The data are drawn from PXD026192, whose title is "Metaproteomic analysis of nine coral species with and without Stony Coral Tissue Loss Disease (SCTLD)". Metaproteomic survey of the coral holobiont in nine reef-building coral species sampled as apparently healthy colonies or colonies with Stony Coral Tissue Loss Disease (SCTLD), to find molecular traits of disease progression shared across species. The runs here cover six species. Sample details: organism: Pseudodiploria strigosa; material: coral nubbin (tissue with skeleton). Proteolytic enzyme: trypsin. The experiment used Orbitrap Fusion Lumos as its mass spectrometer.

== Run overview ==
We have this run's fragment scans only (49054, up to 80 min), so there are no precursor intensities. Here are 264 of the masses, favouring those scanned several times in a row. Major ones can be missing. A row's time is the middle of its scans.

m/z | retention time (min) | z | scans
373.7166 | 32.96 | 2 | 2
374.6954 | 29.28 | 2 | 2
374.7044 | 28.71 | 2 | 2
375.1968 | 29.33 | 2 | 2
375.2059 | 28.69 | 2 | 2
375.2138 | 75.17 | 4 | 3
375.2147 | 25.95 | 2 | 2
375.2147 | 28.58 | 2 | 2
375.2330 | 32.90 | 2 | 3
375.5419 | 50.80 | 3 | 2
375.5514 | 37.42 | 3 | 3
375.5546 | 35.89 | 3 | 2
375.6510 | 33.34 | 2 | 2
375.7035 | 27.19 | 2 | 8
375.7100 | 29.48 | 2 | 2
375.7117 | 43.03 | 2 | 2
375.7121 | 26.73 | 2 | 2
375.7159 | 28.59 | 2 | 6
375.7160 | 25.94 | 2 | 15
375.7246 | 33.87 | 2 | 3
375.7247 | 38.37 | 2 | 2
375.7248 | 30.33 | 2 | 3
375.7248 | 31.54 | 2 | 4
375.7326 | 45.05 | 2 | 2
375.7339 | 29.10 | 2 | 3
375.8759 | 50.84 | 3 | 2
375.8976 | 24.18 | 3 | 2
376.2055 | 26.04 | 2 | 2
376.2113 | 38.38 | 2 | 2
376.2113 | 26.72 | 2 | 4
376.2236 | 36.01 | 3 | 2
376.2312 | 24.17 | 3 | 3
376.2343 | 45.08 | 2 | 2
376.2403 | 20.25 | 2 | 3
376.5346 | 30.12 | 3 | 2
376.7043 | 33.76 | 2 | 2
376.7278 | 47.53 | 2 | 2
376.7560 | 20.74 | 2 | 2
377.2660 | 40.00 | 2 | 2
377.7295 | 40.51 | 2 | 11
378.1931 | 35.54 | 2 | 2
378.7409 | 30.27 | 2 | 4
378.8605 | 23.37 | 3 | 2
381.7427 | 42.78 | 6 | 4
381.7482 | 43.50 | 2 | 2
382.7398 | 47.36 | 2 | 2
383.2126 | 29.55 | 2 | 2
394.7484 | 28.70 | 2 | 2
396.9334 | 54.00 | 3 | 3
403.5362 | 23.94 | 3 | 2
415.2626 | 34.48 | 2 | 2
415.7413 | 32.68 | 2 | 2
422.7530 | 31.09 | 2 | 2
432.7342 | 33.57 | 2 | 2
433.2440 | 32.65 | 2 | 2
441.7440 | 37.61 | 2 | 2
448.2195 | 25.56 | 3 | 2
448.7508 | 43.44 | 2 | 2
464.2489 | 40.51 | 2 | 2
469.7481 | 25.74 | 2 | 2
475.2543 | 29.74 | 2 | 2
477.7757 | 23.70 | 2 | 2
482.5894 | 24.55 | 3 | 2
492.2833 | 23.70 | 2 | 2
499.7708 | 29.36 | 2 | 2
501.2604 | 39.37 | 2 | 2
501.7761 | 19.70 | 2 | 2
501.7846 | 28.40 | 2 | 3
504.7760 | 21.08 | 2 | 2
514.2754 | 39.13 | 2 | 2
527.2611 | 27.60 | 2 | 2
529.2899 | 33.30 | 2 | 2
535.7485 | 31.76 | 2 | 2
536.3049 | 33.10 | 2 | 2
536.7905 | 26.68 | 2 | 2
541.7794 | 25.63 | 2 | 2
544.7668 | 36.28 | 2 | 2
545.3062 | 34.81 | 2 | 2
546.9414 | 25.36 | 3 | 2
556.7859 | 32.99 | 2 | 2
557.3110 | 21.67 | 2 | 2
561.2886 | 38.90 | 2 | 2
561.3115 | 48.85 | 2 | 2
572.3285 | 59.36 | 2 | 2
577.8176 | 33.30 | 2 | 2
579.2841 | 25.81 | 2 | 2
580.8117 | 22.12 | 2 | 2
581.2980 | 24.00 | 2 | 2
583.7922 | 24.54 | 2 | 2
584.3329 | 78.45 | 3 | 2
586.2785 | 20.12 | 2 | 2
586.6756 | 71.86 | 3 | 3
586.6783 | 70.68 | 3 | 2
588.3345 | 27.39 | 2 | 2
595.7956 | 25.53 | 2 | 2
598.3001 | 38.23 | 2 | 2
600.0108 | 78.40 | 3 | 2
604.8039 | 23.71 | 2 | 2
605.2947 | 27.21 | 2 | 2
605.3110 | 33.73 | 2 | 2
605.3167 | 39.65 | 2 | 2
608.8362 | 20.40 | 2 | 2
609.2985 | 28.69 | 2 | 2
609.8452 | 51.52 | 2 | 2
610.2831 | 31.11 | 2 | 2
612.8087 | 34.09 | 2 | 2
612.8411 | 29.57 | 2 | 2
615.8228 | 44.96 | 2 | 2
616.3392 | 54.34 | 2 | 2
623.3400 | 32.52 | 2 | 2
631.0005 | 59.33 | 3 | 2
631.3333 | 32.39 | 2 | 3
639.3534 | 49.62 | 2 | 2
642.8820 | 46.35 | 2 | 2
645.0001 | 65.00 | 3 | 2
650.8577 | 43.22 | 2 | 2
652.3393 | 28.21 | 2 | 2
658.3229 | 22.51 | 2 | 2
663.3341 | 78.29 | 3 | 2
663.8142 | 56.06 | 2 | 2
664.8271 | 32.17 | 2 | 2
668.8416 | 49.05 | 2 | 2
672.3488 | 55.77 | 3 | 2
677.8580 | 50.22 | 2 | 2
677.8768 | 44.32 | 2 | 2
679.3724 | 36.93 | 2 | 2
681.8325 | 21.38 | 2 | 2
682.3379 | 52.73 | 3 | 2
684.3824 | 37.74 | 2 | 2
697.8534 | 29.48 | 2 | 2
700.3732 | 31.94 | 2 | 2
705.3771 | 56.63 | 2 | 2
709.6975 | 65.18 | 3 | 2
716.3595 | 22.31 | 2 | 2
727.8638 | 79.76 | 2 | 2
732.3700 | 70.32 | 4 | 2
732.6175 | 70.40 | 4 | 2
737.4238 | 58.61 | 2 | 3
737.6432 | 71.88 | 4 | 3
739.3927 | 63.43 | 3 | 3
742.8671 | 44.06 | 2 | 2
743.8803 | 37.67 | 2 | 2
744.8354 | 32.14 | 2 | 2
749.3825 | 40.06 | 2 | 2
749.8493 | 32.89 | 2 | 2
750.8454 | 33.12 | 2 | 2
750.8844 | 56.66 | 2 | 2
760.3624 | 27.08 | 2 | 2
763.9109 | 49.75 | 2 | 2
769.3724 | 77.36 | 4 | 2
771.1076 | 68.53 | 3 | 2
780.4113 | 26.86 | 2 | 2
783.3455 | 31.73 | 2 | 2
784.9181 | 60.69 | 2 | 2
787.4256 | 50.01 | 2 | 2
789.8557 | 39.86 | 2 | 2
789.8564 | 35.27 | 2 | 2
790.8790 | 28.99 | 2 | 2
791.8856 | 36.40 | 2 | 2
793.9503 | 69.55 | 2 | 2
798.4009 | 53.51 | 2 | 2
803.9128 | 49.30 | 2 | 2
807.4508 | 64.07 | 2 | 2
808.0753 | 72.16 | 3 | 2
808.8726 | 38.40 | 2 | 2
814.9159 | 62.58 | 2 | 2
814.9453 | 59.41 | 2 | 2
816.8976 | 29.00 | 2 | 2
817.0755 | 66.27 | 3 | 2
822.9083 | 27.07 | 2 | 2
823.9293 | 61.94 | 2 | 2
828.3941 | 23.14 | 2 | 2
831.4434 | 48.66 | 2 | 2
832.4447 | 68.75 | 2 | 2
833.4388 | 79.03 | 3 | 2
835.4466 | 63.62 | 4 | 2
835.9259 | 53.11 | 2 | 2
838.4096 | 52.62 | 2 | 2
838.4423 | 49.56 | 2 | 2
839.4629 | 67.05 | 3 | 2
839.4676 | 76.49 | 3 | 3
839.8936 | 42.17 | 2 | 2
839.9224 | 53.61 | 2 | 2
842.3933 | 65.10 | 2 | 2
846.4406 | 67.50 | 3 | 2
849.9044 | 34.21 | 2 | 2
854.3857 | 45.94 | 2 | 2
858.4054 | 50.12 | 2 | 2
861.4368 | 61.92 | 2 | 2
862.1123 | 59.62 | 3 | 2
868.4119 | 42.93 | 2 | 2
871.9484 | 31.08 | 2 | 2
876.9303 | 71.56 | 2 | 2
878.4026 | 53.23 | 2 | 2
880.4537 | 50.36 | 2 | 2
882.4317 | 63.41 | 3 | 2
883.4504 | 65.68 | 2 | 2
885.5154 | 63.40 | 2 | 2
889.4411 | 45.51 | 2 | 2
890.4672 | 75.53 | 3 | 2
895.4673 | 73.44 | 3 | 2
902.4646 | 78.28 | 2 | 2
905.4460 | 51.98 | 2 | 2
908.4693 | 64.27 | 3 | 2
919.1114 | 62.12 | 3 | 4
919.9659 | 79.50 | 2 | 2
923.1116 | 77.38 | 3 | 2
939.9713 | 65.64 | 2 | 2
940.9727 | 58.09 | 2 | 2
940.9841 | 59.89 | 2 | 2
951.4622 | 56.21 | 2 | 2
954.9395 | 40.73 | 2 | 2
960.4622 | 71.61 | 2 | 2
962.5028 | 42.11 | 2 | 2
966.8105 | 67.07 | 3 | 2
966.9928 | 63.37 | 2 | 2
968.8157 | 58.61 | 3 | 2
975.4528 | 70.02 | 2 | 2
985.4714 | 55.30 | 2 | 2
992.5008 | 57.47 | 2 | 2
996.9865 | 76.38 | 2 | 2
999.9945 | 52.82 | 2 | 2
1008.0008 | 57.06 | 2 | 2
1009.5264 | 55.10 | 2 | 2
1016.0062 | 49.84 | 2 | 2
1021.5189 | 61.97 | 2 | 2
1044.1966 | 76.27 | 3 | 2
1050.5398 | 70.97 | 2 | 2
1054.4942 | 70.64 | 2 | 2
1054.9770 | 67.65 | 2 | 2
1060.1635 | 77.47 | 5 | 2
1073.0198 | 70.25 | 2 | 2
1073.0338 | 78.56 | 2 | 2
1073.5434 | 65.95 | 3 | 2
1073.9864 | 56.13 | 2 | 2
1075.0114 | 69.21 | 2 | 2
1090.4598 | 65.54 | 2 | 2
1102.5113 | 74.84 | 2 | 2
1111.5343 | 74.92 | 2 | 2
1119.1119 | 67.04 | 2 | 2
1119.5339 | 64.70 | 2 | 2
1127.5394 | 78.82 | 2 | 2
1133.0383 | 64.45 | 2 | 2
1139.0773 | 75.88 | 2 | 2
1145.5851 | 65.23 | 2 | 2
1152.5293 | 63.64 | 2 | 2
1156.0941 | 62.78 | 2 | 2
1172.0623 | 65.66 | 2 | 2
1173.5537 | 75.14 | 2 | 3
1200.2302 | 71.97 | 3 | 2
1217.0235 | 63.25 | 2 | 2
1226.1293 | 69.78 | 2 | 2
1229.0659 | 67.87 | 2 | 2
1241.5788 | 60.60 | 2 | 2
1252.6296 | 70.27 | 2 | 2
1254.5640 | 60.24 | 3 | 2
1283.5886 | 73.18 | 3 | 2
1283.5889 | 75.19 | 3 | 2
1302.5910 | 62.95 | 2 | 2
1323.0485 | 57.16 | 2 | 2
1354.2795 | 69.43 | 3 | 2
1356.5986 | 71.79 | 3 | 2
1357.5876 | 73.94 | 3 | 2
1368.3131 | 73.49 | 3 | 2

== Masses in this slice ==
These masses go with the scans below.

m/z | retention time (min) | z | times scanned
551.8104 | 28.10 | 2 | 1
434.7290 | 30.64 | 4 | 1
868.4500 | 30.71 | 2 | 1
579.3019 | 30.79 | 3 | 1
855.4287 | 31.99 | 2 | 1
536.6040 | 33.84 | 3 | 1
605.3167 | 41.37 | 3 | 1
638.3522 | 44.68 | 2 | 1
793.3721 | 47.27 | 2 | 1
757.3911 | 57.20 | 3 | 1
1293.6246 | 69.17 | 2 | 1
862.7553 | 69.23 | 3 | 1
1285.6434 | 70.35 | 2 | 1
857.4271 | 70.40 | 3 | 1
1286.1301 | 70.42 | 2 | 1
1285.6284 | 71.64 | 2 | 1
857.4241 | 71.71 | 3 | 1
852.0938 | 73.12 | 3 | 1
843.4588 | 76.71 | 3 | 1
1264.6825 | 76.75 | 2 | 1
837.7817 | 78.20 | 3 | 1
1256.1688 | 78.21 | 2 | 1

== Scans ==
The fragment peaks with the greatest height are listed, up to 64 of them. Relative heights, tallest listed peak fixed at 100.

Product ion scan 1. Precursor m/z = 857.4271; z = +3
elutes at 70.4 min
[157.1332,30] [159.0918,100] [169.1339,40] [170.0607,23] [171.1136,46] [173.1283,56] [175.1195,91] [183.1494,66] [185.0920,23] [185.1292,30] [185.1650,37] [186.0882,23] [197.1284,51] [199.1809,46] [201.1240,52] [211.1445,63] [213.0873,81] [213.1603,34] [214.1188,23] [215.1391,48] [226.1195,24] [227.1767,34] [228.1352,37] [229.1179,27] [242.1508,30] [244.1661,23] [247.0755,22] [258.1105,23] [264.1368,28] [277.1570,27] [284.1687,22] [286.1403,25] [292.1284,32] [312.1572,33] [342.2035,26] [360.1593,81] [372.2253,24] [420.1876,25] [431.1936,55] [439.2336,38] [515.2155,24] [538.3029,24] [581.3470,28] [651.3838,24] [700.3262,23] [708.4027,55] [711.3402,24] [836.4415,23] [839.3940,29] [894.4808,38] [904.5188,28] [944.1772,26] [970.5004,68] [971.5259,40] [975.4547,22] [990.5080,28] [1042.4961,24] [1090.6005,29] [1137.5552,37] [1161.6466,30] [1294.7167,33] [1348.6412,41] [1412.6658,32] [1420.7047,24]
Possible sequences: {"MDLIAIPDFAAGAM(+15.99)ENWGLVTYR": "90%"}
Explained peaks:
immonium W: 159.0918
y1: 175.1195
b2: 247.0755
int(DLI): 342.2035
b3: 360.1593
int(PDFA): 431.1936
y3: 439.2336
y4: 538.3029
y5: 651.3838
y6: 708.4027
y7: 894.4808
y8-18: 990.5080
y9: 1137.5552
y12: 1412.6658

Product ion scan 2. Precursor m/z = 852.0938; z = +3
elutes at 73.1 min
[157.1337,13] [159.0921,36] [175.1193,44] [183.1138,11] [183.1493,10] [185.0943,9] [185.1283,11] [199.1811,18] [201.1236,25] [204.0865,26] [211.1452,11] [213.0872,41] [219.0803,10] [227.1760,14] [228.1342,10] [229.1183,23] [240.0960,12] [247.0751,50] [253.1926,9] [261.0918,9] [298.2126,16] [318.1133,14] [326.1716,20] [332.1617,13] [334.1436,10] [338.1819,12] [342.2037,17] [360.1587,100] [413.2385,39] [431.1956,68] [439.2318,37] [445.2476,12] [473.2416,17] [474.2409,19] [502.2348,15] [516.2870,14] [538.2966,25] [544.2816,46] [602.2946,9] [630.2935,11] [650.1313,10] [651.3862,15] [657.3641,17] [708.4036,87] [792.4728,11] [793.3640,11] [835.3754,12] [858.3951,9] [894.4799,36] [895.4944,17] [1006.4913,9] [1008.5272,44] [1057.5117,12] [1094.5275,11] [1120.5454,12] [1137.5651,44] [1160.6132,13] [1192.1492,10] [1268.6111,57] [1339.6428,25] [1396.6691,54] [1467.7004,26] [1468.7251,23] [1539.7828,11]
Relative to scan 1, this peptide measures about 16.00 Da lighter. Shared peaks include scan 1's b3, y1, y3, y4, y5, y6, y7 and y9. Moved by the same mass: scan 1's y12 to 1396.6691.
Possible sequences: {"MDLIAIPDFAAGAMENWGLVTYR": "99%"}
Explained peaks:
int(IA-28): 157.1337
immonium W: 159.0921
y1: 175.1193
int(VT-18): 183.1138
int(IP-28): 183.1493
int(IA): 185.1283
int(LI-28): 199.1811
int(VT): 201.1236
int(IP): 211.1452
int(PD): 213.0872
a2: 219.0803
int(LI): 227.1760
int(DL): 229.1183
b2: 247.0751
int(ME): 261.0918
int(LIA): 298.2126
int(IPD): 326.1716
a3: 332.1617
y2: 338.1819
int(DLI): 342.2037
b3: 360.1587
int(DLIA): 413.2385
int(PDFA): 431.1956
y3: 439.2318
a4: 445.2476
b4: 473.2416
a5: 516.2870
y4: 538.2966
b5: 544.2816
y5: 651.3862
b6: 657.3641
y6: 708.4036
y7: 894.4799
y8: 1008.5272
y9-17: 1120.5454
y9: 1137.5651
y10: 1268.6111
y11: 1339.6428
y12: 1396.6691
y13: 1467.7004

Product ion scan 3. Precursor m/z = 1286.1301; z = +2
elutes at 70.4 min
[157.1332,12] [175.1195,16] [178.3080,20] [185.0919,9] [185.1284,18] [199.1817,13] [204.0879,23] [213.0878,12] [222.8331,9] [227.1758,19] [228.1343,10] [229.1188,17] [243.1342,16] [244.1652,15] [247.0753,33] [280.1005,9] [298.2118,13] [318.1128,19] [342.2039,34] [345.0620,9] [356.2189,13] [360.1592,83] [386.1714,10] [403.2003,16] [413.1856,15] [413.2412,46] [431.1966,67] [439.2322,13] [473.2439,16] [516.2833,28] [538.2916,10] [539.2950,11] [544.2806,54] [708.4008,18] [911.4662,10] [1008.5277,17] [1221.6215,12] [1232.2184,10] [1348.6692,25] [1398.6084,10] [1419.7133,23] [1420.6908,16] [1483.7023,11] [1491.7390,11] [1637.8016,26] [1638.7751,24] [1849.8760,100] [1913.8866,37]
Possible sequences: {"MDLIAIPDFAAGAM(+15.99)ENWGLVTYR isolated at M+1": "99%"}
Explained peaks:
y1: 175.1195
b2: 247.0753
int(LIA): 298.2118
int(DLI): 342.2039
b3: 360.1592
int(DLIA): 413.2412
int(PDFA): 431.1966
y3: 439.2322
b4: 473.2439
a5: 516.2833
b5: 544.2806
y6: 708.4008
y8: 1008.5277
y12-64: 1348.6692
y13-64: 1419.7133
y13: 1483.7023
y15-64: 1637.8016
y17: 1913.8866

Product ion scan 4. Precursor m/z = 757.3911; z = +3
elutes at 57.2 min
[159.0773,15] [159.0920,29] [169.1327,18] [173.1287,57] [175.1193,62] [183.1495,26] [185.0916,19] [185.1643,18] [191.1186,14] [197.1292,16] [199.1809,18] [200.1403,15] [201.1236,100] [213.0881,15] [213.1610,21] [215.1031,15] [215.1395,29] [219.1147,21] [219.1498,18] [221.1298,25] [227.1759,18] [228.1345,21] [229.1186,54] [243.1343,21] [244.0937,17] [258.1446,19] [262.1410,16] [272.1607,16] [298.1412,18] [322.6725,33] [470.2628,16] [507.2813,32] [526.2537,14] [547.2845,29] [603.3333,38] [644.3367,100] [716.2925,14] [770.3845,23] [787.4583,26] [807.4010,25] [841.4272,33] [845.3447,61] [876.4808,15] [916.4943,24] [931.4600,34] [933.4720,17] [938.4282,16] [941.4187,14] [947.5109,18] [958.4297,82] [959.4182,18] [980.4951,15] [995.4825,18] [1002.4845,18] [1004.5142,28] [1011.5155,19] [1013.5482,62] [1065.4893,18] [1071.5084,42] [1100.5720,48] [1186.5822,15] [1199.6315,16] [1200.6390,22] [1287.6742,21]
Possible sequences: {"FTHSENELLVSPEAIDLLDK": "99%"}
Explained peaks:
a2: 221.1298
y2: 262.1410
int(PEA): 298.1412
int(NELL): 470.2628
y9^2+: 507.2813
y5: 603.3333
b6: 716.2925
y7: 787.4583
b7: 845.3447
y8: 916.4943
b8-17: 941.4187
b8: 958.4297
y18^2+: 1011.5155
y9: 1013.5482
b9: 1071.5084
y10: 1100.5720
y11: 1199.6315
y11 M+1: 1200.6390

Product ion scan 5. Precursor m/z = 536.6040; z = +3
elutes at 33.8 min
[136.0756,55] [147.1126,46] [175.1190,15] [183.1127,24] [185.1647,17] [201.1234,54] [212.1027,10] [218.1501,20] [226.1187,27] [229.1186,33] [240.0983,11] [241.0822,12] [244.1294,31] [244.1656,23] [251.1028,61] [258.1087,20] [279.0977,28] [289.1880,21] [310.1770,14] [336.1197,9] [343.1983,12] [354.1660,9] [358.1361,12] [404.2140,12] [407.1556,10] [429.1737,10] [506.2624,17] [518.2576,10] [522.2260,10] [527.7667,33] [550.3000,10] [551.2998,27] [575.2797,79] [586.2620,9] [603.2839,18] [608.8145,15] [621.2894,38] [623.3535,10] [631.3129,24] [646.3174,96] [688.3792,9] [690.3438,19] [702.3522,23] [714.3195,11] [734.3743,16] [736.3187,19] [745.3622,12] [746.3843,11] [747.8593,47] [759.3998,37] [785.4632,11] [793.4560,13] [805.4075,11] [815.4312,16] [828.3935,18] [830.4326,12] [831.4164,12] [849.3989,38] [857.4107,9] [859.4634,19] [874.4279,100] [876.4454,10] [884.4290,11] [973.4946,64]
Possible sequences: {"IDYDKVDIAGNDAAK": "99%"}
Explained peaks:
immonium Y: 136.0756
y1: 147.1126
a2: 201.1234
y2: 218.1501
b2: 229.1186
int(DK): 244.1294
int(DY-28): 251.1028
int(DAA): 258.1087
int(DY): 279.0977
y3: 289.1880
int(DKV): 343.1983
int(AGND): 358.1361
y4: 404.2140
int(YDKV): 506.2624
y5: 518.2576
y11^2+: 551.2998
y6: 575.2797
y12^2+: 608.8145
y7: 646.3174
y13^2+: 690.3438
b6: 734.3743
y14^2+: 747.8593
y8: 759.3998
b7: 849.3989
y9: 874.4279
y10: 973.4946

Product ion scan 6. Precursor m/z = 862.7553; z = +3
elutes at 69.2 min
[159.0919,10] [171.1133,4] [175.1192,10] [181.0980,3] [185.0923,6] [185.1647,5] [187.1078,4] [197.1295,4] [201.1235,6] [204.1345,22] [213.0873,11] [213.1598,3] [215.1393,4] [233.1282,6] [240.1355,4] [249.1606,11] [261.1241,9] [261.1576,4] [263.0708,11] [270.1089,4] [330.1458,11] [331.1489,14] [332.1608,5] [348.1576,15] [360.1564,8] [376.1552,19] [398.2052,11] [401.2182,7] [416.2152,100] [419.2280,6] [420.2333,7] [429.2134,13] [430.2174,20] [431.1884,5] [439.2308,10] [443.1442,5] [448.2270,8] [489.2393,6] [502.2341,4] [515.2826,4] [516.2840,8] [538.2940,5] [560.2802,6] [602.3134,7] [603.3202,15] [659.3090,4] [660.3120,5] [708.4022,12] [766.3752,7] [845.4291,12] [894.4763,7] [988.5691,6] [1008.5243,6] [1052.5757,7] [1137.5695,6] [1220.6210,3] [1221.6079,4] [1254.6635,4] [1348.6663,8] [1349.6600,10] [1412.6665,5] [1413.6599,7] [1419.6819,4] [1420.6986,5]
Compared with scan 1, the neutral mass is about 15.98 Da heavier. Recurring here: scan 1's y1, y3, y4, y6, y7, y9 and y12.
Possible sequences: {"M(+15.99)DLIAIPDFAAGAM(+15.99)ENWGLVTYR": "99%"}
Explained peaks:
immonium W: 159.0919
y1: 175.1192
b2: 263.0708
a3: 348.1576
int(PDF): 360.1564
b3: 376.1552
y3: 439.2308
b4: 489.2393
int(PDFAA): 502.2341
y4: 538.2940
b5: 560.2802
y6: 708.4022
y7: 894.4763
y8: 1008.5243
y9: 1137.5695
y12-64: 1348.6663
y12-64 M+1: 1349.6600
y12: 1412.6665
y12 M+1: 1413.6599

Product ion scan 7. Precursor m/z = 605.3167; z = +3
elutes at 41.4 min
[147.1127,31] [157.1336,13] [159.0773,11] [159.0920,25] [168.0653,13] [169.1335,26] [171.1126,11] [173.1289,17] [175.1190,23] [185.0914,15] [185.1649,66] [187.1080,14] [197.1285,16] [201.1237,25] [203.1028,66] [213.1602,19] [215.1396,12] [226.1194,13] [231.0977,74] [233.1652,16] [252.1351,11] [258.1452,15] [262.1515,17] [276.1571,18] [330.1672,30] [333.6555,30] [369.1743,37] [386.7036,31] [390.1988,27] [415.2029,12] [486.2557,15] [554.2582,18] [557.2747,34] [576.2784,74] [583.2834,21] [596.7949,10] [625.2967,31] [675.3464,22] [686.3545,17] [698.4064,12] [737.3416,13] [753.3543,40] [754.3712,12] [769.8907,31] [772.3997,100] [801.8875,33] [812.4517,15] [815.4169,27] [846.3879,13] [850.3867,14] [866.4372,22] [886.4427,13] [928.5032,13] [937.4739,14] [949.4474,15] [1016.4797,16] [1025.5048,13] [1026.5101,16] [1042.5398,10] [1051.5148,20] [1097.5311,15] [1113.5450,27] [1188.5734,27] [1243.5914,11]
Possible sequences: {"TEVIKDELNPVWNEK": "99%"}
Explained peaks:
y1: 147.1127
immonium W: 159.0920
int(PV-28): 169.1335
int(VI-28): 185.1649
int(PV): 197.1285
a2: 203.1028
int(VI): 213.1602
b2: 231.0977
y2-18: 258.1452
y2: 276.1571
b3: 330.1672
y6^2+: 386.7036
y3: 390.1988
int(IKDE): 486.2557
y4: 576.2784
y5: 675.3464
y11^2+: 686.3545
b13^2+: 769.8907
y6: 772.3997
b7: 815.4169
y7: 886.4427
b8: 928.5032
b9-17: 1025.5048
b9: 1042.5398
y10: 1243.5914

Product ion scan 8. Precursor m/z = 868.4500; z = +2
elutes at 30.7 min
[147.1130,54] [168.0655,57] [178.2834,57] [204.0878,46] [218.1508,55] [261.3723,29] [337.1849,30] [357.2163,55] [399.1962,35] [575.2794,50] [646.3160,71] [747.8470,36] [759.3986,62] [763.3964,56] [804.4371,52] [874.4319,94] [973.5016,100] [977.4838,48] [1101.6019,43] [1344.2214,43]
Against scan 5, this peptide measures about 128.10 Da heavier. The peaks in common include that scan's y1, y2, y6, y7, y8, y9, y10 and y14^2+. Moved by the same mass: scan 5's b2 to 357.2163 (b3 here), b7 to 977.4838 (b8 here).
Possible sequences: {"KIDYDKVDIAGNDAAK": "99%"}
Explained peaks:
y1: 147.1130
y2: 218.1508
b3: 357.2163
y6: 575.2794
y7: 646.3160
y14^2+: 747.8470
y8: 759.3986
b6: 763.3964
y9: 874.4319
y10: 973.5016
b8: 977.4838
y11: 1101.6019

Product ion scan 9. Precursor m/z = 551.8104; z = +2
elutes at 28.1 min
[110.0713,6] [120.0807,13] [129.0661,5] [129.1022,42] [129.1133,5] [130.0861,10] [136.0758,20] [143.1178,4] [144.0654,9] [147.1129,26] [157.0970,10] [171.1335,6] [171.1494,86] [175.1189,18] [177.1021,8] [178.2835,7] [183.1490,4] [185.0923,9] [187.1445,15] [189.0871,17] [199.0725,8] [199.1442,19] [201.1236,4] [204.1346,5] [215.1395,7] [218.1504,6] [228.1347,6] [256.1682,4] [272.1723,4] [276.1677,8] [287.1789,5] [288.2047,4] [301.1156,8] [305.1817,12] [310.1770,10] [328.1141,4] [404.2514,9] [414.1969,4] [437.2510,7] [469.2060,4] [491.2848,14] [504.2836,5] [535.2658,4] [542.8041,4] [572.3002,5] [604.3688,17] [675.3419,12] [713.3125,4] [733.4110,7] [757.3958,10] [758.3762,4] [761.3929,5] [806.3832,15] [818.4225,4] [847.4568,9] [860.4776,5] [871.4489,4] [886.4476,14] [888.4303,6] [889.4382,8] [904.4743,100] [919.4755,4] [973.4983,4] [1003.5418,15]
Possible sequences: {"VVGNELSVSAK": "99%"}
Explained peaks:
y1-18: 129.1022
y1-17: 130.0861
y1: 147.1129
int(VG): 157.0970
a2: 171.1494
b2: 199.1442
y2-17: 201.1236
y2: 218.1504
b3: 256.1682
int(GNE): 301.1156
y3: 305.1817
y4: 404.2514
int(GNEL): 414.1969
y5: 491.2848
precursor-18^2+: 542.8041
y6: 604.3688
y7: 733.4110
y8: 847.4568
y9: 904.4743
y10: 1003.5418

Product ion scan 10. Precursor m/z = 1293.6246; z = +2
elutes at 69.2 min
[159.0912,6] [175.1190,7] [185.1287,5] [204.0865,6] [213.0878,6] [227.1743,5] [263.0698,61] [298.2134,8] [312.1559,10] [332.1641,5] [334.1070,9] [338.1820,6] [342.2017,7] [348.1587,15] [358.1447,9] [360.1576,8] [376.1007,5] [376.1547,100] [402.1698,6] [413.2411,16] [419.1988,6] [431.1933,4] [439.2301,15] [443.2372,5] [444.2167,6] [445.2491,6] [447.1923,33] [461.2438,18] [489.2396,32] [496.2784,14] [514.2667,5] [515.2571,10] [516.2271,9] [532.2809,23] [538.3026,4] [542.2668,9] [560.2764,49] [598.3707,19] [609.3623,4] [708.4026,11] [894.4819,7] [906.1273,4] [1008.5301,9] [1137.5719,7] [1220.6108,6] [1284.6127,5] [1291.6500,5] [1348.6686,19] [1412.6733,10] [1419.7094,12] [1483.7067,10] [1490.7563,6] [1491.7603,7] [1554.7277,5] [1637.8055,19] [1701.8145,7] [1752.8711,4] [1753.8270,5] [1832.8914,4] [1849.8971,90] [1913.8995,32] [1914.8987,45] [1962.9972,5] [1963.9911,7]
The same neutral mass as scan 6, at another charge and at about the same time. Shared peaks include scan 6's y1, y3, y4, y6, y7, y8, y9 and y12.
Possible sequences: {"M(+15.99)DLIAIPDFAAGAM(+15.99)ENWGLVTYR": "99%"}
Explained peaks:
immonium W: 159.0912
y1: 175.1190
int(IA): 185.1287
int(PD): 213.0878
int(LI): 227.1743
b2: 263.0698
int(LIA): 298.2134
b3-64: 312.1559
y2: 338.1820
int(DLI): 342.2017
a3: 348.1587
b3-18: 358.1447
int(PDF): 360.1576
b3: 376.1547
int(DLIA): 413.2411
int(PDFA): 431.1933
y3: 439.2301
a4: 461.2438
b4: 489.2396
b5-64: 496.2784
a5: 532.2809
y4: 538.3026
b5-18: 542.2668
b5: 560.2764
b6-64: 609.3623
y6: 708.4026
y7: 894.4819
y8: 1008.5301
y9: 1137.5719
y10-64: 1220.6108
y10: 1284.6127
y11-64: 1291.6500
y12-64: 1348.6686
y12: 1412.6733
y13-64: 1419.7094
y13: 1483.7067
y14: 1554.7277
y15-64: 1637.8055
y15: 1701.8145
y17-64: 1849.8971
y17: 1913.8995
y17 M+1: 1914.8987

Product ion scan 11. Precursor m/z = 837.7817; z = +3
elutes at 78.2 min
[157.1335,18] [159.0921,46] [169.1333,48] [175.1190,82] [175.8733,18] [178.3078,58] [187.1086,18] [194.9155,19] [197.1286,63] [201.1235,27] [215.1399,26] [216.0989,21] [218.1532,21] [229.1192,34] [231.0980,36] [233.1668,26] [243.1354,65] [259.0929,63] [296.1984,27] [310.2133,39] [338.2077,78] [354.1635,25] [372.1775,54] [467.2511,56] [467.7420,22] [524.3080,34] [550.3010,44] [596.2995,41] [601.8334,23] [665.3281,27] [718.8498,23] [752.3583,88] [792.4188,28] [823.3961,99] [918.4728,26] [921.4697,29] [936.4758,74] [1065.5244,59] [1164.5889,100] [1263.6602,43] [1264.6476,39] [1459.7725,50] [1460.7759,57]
Possible sequences: {"(-17.03)-QLLEELTELPVVVELASDFLDR": "99%"}
Explained peaks:
y1: 175.1190
a2: 197.1286
int(VE-28): 201.1235
int(LT): 215.1399
int(VE): 229.1192
int(TE): 231.0980
int(LE): 243.1354
int(EE): 259.0929
int(PVV): 296.1984
a3: 310.2133
b3: 338.2077
int(LEE-18): 354.1635
int(LEE): 372.1775
b4: 467.2511
int(PVVVE): 524.3080
y4: 550.3010
b5: 596.2995
y5: 665.3281
y6: 752.3583
b7-18: 792.4188
y7: 823.3961
y8-18: 918.4728
y8: 936.4758
y9: 1065.5244
y10: 1164.5889
y11: 1263.6602
y13: 1459.7725
y13 M+1: 1460.7759

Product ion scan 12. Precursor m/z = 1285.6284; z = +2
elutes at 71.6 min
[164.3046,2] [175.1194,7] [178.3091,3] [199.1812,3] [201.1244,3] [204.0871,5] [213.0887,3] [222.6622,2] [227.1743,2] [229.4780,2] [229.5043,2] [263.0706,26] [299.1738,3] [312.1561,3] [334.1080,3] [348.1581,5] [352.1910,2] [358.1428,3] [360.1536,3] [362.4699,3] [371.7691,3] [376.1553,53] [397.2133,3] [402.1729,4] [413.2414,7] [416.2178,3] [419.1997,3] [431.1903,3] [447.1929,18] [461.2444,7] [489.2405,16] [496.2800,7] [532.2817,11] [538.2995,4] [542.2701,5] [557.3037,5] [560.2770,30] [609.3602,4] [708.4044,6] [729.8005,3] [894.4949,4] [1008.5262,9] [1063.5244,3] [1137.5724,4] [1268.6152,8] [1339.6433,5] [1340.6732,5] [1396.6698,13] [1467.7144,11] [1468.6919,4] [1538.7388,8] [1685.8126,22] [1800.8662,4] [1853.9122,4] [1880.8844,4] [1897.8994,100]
The same neutral mass as scan 1, at another charge. A modification may sit on another residue here, which would move the fragments between the two sites. Shared peaks include scan 1's y1, y4, y6, y7 and y9.
Possible sequences: {"M(+15.99)DLIAIPDFAAGAMENWGLVTYR": "99%"}
Explained peaks:
y1: 175.1194
int(LI-28): 199.1812
int(VT): 201.1244
int(PD): 213.0887
int(LI): 227.1743
b2: 263.0706
b3-64: 312.1561
a3: 348.1581
b3-18: 358.1428
int(PDF): 360.1536
b3: 376.1553
int(DLIA): 413.2414
a4: 461.2444
b4: 489.2405
b5-64: 496.2800
a5: 532.2817
y4: 538.2995
b5-18: 542.2701
b5: 560.2770
b6-64: 609.3602
y6: 708.4044
y7: 894.4949
y8: 1008.5262
y9: 1137.5724
y10: 1268.6152
y11: 1339.6433
y12: 1396.6698
y13: 1467.7144
y14: 1538.7388
y15: 1685.8126
y16: 1800.8662
y17-17: 1880.8844
y17: 1897.8994

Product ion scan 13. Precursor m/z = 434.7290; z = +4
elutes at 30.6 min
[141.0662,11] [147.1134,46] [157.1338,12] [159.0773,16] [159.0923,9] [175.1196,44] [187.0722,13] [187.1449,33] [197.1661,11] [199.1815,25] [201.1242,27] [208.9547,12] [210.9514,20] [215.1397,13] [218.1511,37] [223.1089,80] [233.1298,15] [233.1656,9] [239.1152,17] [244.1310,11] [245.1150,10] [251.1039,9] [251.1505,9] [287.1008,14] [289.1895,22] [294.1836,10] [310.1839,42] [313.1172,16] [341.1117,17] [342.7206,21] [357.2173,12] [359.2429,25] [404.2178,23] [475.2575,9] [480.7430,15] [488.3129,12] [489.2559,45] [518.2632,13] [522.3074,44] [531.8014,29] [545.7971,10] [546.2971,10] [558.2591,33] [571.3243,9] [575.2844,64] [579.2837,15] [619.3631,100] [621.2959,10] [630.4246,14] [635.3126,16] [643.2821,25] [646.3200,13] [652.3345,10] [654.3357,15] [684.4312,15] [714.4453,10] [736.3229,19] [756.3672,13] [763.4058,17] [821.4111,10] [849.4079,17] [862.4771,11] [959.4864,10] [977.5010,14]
Same neutral mass as scan 8, in a different charge state and at about the same time. Recurring here: scan 8's b3, b6, b8, y1, y2, y6 and y7.
Possible sequences: {"KIDYDKVDIAGNDAAK": "99%"}
Explained peaks:
y1: 147.1134
y2-17: 201.1242
y2: 218.1511
int(GND): 287.1008
y3: 289.1895
b3: 357.2173
y4: 404.2178
b8-17^2+: 480.7430
b8^2+: 489.2559
y5: 518.2632
b9^2+: 545.7971
b9^2+ M+1: 546.2971
y6-17: 558.2591
y6: 575.2844
b5: 635.3126
y7: 646.3200
b6: 763.4058
b7: 862.4771
b8-18: 959.4864
b8: 977.5010

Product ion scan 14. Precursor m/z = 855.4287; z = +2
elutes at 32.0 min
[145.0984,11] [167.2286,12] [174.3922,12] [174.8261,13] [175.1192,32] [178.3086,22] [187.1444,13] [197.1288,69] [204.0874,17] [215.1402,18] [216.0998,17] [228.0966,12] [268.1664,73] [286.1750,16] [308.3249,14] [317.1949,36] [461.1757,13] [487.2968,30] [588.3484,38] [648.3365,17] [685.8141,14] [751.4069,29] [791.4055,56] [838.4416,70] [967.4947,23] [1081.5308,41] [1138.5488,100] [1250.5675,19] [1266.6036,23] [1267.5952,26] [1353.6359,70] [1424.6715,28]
Possible sequences: {"LTAASQGNESYTGIAAR": "99%"}
Explained peaks:
y1: 175.1192
a2: 187.1444
b2-18: 197.1288
b2: 215.1402
int(SQ): 216.0998
b3-18: 268.1664
b3: 286.1750
y3: 317.1949
y5: 487.2968
y6: 588.3484
y7: 751.4069
y8: 838.4416
y9: 967.4947
y10: 1081.5308
y11: 1138.5488
y12: 1266.6036
y13: 1353.6359
y14: 1424.6715

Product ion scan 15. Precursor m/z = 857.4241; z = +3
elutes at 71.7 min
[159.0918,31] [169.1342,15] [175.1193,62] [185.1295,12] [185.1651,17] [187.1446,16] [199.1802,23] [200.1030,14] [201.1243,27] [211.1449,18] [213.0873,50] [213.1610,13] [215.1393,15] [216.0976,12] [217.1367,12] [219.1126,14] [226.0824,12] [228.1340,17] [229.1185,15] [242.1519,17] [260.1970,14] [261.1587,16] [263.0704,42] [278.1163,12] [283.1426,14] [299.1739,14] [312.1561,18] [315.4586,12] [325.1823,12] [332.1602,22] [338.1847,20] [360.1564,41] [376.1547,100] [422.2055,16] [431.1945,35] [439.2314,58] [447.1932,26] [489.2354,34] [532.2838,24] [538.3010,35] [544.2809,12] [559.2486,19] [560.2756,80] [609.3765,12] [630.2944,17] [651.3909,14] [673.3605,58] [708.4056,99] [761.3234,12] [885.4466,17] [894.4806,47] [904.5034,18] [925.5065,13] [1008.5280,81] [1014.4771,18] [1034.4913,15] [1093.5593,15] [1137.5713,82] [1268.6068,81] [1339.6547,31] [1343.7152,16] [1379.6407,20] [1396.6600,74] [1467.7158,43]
Same neutral mass as scan 12, at another charge and at about the same time. The peaks in common include that scan's y6, y7, y8, y9, y10, y11, y12 and y13.
Possible sequences: {"M(+15.99)DLIAIPDFAAGAMENWGLVTYR": "99%"}
Explained peaks:
immonium W: 159.0918
y1: 175.1193
int(IA): 185.1295
int(LV-28): 185.1651
int(AAG): 200.1030
int(VT): 201.1243
int(IP): 211.1449
int(PD): 213.0873
int(LV): 213.1610
int(FA): 219.1126
int(DL): 229.1185
b2: 263.0704
b3-64: 312.1561
y2: 338.1847
int(PDF): 360.1564
b3: 376.1547
y3-17: 422.2055
int(PDFA): 431.1945
y3: 439.2314
b4: 489.2354
a5: 532.2838
y4: 538.3010
int(PDFAAG): 559.2486
b5: 560.2756
y5: 651.3909
b6: 673.3605
y6: 708.4056
b8: 885.4466
y7: 894.4806
y8: 1008.5280
y9: 1137.5713
y10: 1268.6068
y11: 1339.6547
y12-17: 1379.6407
y12: 1396.6600
y13: 1467.7158

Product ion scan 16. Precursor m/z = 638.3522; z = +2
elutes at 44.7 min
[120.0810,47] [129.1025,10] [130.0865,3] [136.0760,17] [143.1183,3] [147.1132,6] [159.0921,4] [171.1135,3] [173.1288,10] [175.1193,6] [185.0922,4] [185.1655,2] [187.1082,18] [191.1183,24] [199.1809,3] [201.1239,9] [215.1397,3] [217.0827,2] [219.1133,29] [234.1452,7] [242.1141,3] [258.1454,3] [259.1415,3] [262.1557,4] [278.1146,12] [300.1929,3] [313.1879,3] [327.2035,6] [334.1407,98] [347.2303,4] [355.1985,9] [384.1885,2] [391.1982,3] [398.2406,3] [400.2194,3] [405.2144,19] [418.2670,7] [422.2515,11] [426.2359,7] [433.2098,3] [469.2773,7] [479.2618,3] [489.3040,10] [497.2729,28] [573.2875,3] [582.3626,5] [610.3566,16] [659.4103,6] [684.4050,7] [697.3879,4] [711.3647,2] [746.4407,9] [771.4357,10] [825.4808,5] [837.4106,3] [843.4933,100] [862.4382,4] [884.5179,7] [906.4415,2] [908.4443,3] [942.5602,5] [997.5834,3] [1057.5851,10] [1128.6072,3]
Possible sequences: {"FADVPSGIAAVTK": "99%"}
Explained peaks:
immonium F: 120.0810
y1-18: 129.1025
y1-17: 130.0865
int(GI-28): 143.1183
y1: 147.1132
int(GI): 171.1135
int(VT-28): 173.1288
int(PS): 185.0922
a2: 191.1183
int(VT): 201.1239
b2: 219.1133
int(PSG): 242.1141
int(SGI): 258.1454
int(GIAA): 313.1879
b3: 334.1407
y3: 347.2303
int(PSGI): 355.1985
a4: 405.2144
y4: 418.2670
y9^2+: 422.2515
int(PSGIA): 426.2359
b4: 433.2098
y5: 489.3040
int(PSGIAA): 497.2729
y7: 659.4103
y8: 746.4407
y9-18: 825.4808
y9: 843.4933
y10: 942.5602
y11: 1057.5851

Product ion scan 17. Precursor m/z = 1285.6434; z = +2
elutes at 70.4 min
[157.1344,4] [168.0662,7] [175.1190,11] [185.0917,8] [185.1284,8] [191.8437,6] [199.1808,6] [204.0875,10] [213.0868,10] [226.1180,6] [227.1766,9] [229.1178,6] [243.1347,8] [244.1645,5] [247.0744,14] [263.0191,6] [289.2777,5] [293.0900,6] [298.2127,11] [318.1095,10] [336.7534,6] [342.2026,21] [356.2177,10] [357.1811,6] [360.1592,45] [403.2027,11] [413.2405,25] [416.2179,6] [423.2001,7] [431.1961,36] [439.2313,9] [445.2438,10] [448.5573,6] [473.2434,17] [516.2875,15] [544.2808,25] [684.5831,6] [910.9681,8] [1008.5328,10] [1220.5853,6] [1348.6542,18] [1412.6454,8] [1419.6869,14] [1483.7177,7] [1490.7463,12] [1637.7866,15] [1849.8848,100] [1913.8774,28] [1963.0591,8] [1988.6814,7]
Same neutral mass as scan 1, at another charge and at about the same time. The peaks in common include that scan's b2, b3, y1, y3 and y12.
Possible sequences: {"MDLIAIPDFAAGAM(+15.99)ENWGLVTYR": "90%"}
Explained peaks:
y1: 175.1190
b2: 247.0744
int(LIA): 298.2127
int(DLI): 342.2026
b3: 360.1592
int(DLIA): 413.2405
int(PDFA): 431.1961
y3: 439.2313
b4: 473.2434
a5: 516.2875
b5: 544.2808
y8: 1008.5328
y12: 1412.6454
y13: 1483.7177
y14-64: 1490.7463
y17-64: 1849.8848
y17: 1913.8774

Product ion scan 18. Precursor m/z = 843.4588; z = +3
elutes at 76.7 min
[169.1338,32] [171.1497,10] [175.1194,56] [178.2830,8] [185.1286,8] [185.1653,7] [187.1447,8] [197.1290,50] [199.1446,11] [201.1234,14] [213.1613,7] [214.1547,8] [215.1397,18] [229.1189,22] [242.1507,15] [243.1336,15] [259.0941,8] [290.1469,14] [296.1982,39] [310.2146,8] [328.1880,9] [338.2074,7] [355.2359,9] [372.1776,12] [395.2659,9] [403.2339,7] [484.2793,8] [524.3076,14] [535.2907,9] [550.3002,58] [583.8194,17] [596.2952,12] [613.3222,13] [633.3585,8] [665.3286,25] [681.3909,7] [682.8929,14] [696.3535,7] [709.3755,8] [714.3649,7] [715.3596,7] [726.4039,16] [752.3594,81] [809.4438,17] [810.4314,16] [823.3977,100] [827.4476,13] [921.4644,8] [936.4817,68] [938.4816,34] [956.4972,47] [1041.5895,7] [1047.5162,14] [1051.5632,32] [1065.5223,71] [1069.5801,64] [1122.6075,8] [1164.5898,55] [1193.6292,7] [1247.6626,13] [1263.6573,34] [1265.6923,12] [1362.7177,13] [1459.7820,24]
Relative to scan 11, the neutral mass is about 17.03 Da heavier. Shared peaks include scan 11's y5, y6, y7, y8, y9, y10, y11 and y13. Moved by the same mass: that scan's b3 to 355.2359, b4 to 484.2793, b5 to 613.3222.
Possible sequences: {"QLLEELTELPVVVELASDFLDR": "99%"}
Explained peaks:
int(PV-28): 169.1338
int(VV-28): 171.1497
y1: 175.1194
int(LA): 185.1286
int(LT-28): 187.1447
int(PV): 197.1290
int(VV): 199.1446
int(VE-28): 201.1234
a2: 214.1547
int(LT): 215.1397
int(VE): 229.1189
b2: 242.1507
int(LE): 243.1336
int(EE): 259.0941
y2: 290.1469
int(PVV): 296.1982
int(LPV): 310.2146
int(VVE): 328.1880
b3-17: 338.2074
b3: 355.2359
int(LEE): 372.1776
int(PVVV): 395.2659
y3: 403.2339
b4: 484.2793
int(PVVVE): 524.3076
y4: 550.3002
b5-17: 596.2952
b5: 613.3222
y5: 665.3286
b6-17: 709.3755
b6: 726.4039
y6: 752.3594
b7-18: 809.4438
b7-17: 810.4314
y7: 823.3977
b7: 827.4476
y8: 936.4817
b8-18: 938.4816
b8: 956.4972
a9: 1041.5895
y9-18: 1047.5162
b9-18: 1051.5632
y9: 1065.5223
b9: 1069.5801
y10: 1164.5898
y11: 1263.6573
b11: 1265.6923
y12: 1362.7177
y13: 1459.7820

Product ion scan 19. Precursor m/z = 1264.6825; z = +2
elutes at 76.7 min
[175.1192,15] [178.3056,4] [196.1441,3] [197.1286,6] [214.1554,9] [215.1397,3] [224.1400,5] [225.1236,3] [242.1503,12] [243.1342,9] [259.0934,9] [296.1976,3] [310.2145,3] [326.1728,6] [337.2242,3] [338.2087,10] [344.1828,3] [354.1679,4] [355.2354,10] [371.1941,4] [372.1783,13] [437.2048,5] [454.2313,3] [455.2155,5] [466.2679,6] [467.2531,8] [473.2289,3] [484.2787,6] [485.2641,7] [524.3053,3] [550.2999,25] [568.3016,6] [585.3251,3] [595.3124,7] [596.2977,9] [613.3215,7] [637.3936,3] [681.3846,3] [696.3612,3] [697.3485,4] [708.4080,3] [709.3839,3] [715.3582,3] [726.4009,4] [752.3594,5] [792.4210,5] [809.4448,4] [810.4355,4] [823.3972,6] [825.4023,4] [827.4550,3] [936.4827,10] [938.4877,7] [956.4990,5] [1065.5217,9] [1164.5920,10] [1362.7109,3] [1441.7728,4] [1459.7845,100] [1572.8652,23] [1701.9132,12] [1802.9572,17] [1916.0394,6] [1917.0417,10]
The same neutral mass as scan 18, in a different charge state and at about the same time. The peaks in common include scan 18's y1, y4, y6, y7, y8, y9, y10 and y13.
Possible sequences: {"QLLEELTELPVVVELASDFLDR": "99%"}
Explained peaks:
y1: 175.1192
int(PV): 197.1286
a2: 214.1554
int(LT): 215.1397
b2-18: 224.1400
b2-17: 225.1236
b2: 242.1503
int(LE): 243.1342
int(EE): 259.0934
int(PVV): 296.1976
int(LPV): 310.2145
int(ELT-18): 326.1728
b3-18: 337.2242
b3-17: 338.2087
int(ELT): 344.1828
int(LEE-18): 354.1679
b3: 355.2354
int(LEE): 372.1783
b4-18: 466.2679
b4-17: 467.2531
int(EELT): 473.2289
b4: 484.2787
int(LLEE): 485.2641
int(PVVVE): 524.3053
y4: 550.2999
a5: 585.3251
b5-18: 595.3124
b5-17: 596.2977
b5: 613.3215
int(PVVVEL): 637.3936
b6-17: 709.3839
b6: 726.4009
y6: 752.3594
b7-18: 809.4448
y7: 823.3972
b7: 827.4550
y8: 936.4827
b8-18: 938.4877
b8: 956.4990
y9: 1065.5217
y10: 1164.5920
y13-18: 1441.7728
y13: 1459.7845
y14: 1572.8652
y15: 1701.9132
y16: 1802.9572
y17: 1916.0394
y17 M+1: 1917.0417

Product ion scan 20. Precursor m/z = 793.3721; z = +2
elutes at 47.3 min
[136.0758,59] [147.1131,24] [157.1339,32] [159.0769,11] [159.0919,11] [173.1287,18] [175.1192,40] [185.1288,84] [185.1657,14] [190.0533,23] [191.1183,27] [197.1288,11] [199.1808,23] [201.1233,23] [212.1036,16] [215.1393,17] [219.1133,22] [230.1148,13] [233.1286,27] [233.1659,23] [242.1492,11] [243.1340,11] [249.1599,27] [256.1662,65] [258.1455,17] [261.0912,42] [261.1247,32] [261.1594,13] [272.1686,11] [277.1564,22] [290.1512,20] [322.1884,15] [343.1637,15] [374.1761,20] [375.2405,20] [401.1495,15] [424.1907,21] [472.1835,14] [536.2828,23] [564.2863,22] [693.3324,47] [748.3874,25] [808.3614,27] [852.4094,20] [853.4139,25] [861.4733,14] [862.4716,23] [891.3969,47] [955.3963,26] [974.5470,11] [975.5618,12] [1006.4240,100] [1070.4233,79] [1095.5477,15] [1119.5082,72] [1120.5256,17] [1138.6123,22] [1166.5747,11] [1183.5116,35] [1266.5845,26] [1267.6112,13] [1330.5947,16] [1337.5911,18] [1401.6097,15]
Possible sequences: {"LAAFLDM(+15.99)DENQFR": "99%"}
Explained peaks:
a2: 157.1339
y1: 175.1192
b2: 185.1288
b3: 256.1662
int(AAF): 290.1512
y2: 322.1884
y4: 564.2863
y5: 693.3324
y6: 808.3614
y7-64: 891.3969
y7: 955.3963
y8-64: 1006.4240
y8: 1070.4233
y9-64: 1119.5082
y9: 1183.5116
y10-64: 1266.5845
y11: 1401.6097

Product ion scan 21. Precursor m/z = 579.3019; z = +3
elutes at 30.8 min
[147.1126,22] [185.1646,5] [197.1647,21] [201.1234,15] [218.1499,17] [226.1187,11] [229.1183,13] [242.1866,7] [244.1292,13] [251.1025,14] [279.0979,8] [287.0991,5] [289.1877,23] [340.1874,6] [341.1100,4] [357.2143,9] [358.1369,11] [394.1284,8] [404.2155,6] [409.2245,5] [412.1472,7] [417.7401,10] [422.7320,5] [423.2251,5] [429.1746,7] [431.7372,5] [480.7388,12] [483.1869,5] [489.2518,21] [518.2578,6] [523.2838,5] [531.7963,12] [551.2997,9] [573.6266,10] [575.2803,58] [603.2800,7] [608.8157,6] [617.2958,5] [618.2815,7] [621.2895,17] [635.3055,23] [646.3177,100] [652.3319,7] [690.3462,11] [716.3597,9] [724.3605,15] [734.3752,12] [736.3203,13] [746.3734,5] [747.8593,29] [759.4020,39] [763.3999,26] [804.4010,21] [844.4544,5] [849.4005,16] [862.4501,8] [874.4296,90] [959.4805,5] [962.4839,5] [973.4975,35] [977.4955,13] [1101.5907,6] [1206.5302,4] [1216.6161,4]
The same neutral mass as scan 8, at another charge and at about the same time. Shared peaks include that scan's y2, y6, y7, y8, y9, y10, y11 and y14^2+.
Possible sequences: {"KIDYDKVDIAGNDAAK": "99%"}
Explained peaks:
y1: 147.1126
y2-17: 201.1234
y2: 218.1499
int(ID): 229.1183
b2: 242.1866
int(DK): 244.1292
int(DY-28): 251.1025
int(DY): 279.0979
int(GND): 287.0991
y3: 289.1877
b3-17: 340.1874
b3: 357.2143
int(AGND): 358.1369
int(DYD): 394.1284
y4: 404.2155
b7-18^2+: 422.7320
b7-17^2+: 423.2251
b7^2+: 431.7372
b8-17^2+: 480.7388
b8^2+: 489.2518
y5: 518.2578
y11^2+: 551.2997
precursor-17^3+: 573.6266
y6: 575.2803
y12^2+: 608.8157
b5-18: 617.2958
b5-17: 618.2815
b5: 635.3055
y7: 646.3177
y13^2+: 690.3462
b13^2+: 724.3605
b6-17: 746.3734
y14^2+: 747.8593
y8: 759.4020
b6: 763.3999
y15^2+: 804.4010
b7-18: 844.4544
y9: 874.4296
b8-18: 959.4805
y10: 973.4975
b8: 977.4955
y11: 1101.5907
y12: 1216.6161

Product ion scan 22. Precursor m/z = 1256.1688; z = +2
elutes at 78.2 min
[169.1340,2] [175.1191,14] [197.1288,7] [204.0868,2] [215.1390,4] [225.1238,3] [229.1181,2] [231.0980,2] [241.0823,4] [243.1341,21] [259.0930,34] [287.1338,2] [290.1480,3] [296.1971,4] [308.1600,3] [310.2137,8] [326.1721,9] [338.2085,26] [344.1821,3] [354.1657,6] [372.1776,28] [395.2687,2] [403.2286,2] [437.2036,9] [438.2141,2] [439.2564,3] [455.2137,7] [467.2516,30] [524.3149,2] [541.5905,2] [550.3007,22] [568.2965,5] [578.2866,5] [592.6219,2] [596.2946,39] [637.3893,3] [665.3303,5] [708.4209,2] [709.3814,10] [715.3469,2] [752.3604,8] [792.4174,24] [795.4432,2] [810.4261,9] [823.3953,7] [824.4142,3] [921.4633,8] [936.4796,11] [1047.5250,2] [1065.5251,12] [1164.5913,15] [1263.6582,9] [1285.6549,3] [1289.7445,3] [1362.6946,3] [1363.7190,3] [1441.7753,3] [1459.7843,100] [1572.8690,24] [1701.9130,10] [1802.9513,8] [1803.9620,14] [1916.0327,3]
Same neutral mass as scan 11, at another charge and at about the same time. The peaks in common include that scan's y5, y6, y7, y8, y9, y10, y11 and y13.
Possible sequences: {"(-17.03)-QLLEELTELPVVVELASDFLDR": "99%"}
Explained peaks:
y1: 175.1191
a2: 197.1288
int(LT): 215.1390
b2: 225.1238
int(VE): 229.1181
int(TE): 231.0980
int(EE-18): 241.0823
int(LE): 243.1341
int(EE): 259.0930
y2: 290.1480
int(PVV): 296.1971
a3: 310.2137
int(ELT-18): 326.1721
b3: 338.2085
int(ELT): 344.1821
int(LEE-18): 354.1657
int(LEE): 372.1776
int(PVVV): 395.2687
y3: 403.2286
a4: 439.2564
b4: 467.2516
y4: 550.3007
a5: 568.2965
b5-18: 578.2866
b5: 596.2946
int(PVVVEL): 637.3893
y5: 665.3303
b6: 709.3814
y6: 752.3604
b7-18: 792.4174
b7: 810.4261
y7: 823.3953
b8-18: 921.4633
y8: 936.4796
y9: 1065.5251
y10: 1164.5913
y11: 1263.6582
y13-18: 1441.7753
y13: 1459.7843
y14: 1572.8690
y15: 1701.9130
y16: 1802.9513
y16 M+1: 1803.9620
y17: 1916.0327

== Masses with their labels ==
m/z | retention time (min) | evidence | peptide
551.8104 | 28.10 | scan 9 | VVGNELSVSAK
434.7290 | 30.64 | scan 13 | KIDYDKVDIAGNDAAK
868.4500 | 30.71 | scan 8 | KIDYDKVDIAGNDAAK
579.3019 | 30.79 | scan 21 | KIDYDKVDIAGNDAAK
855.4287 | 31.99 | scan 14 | LTAASQGNESYTGIAAR
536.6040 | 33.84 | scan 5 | IDYDKVDIAGNDAAK
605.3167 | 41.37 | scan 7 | TEVIKDELNPVWNEK
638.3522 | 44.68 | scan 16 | FADVPSGIAAVTK
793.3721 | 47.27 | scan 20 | LAAFLDM(+15.99)DENQFR
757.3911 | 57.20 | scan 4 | FTHSENELLVSPEAIDLLDK
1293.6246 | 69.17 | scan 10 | M(+15.99)DLIAIPDFAAGAM(+15.99)ENWGLVTYR
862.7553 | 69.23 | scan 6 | M(+15.99)DLIAIPDFAAGAM(+15.99)ENWGLVTYR
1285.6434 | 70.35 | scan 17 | MDLIAIPDFAAGAM(+15.99)ENWGLVTYR
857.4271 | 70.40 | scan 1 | MDLIAIPDFAAGAM(+15.99)ENWGLVTYR
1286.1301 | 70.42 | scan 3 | MDLIAIPDFAAGAM(+15.99)ENWGLVTYR isolated at M+1
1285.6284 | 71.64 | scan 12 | M(+15.99)DLIAIPDFAAGAMENWGLVTYR
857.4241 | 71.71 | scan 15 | M(+15.99)DLIAIPDFAAGAMENWGLVTYR
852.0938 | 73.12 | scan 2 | MDLIAIPDFAAGAMENWGLVTYR
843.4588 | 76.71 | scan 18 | QLLEELTELPVVVELASDFLDR
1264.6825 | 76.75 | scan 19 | QLLEELTELPVVVELASDFLDR
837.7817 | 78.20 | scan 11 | (-17.03)-QLLEELTELPVVVELASDFLDR
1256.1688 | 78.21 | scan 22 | (-17.03)-QLLEELTELPVVVELASDFLDR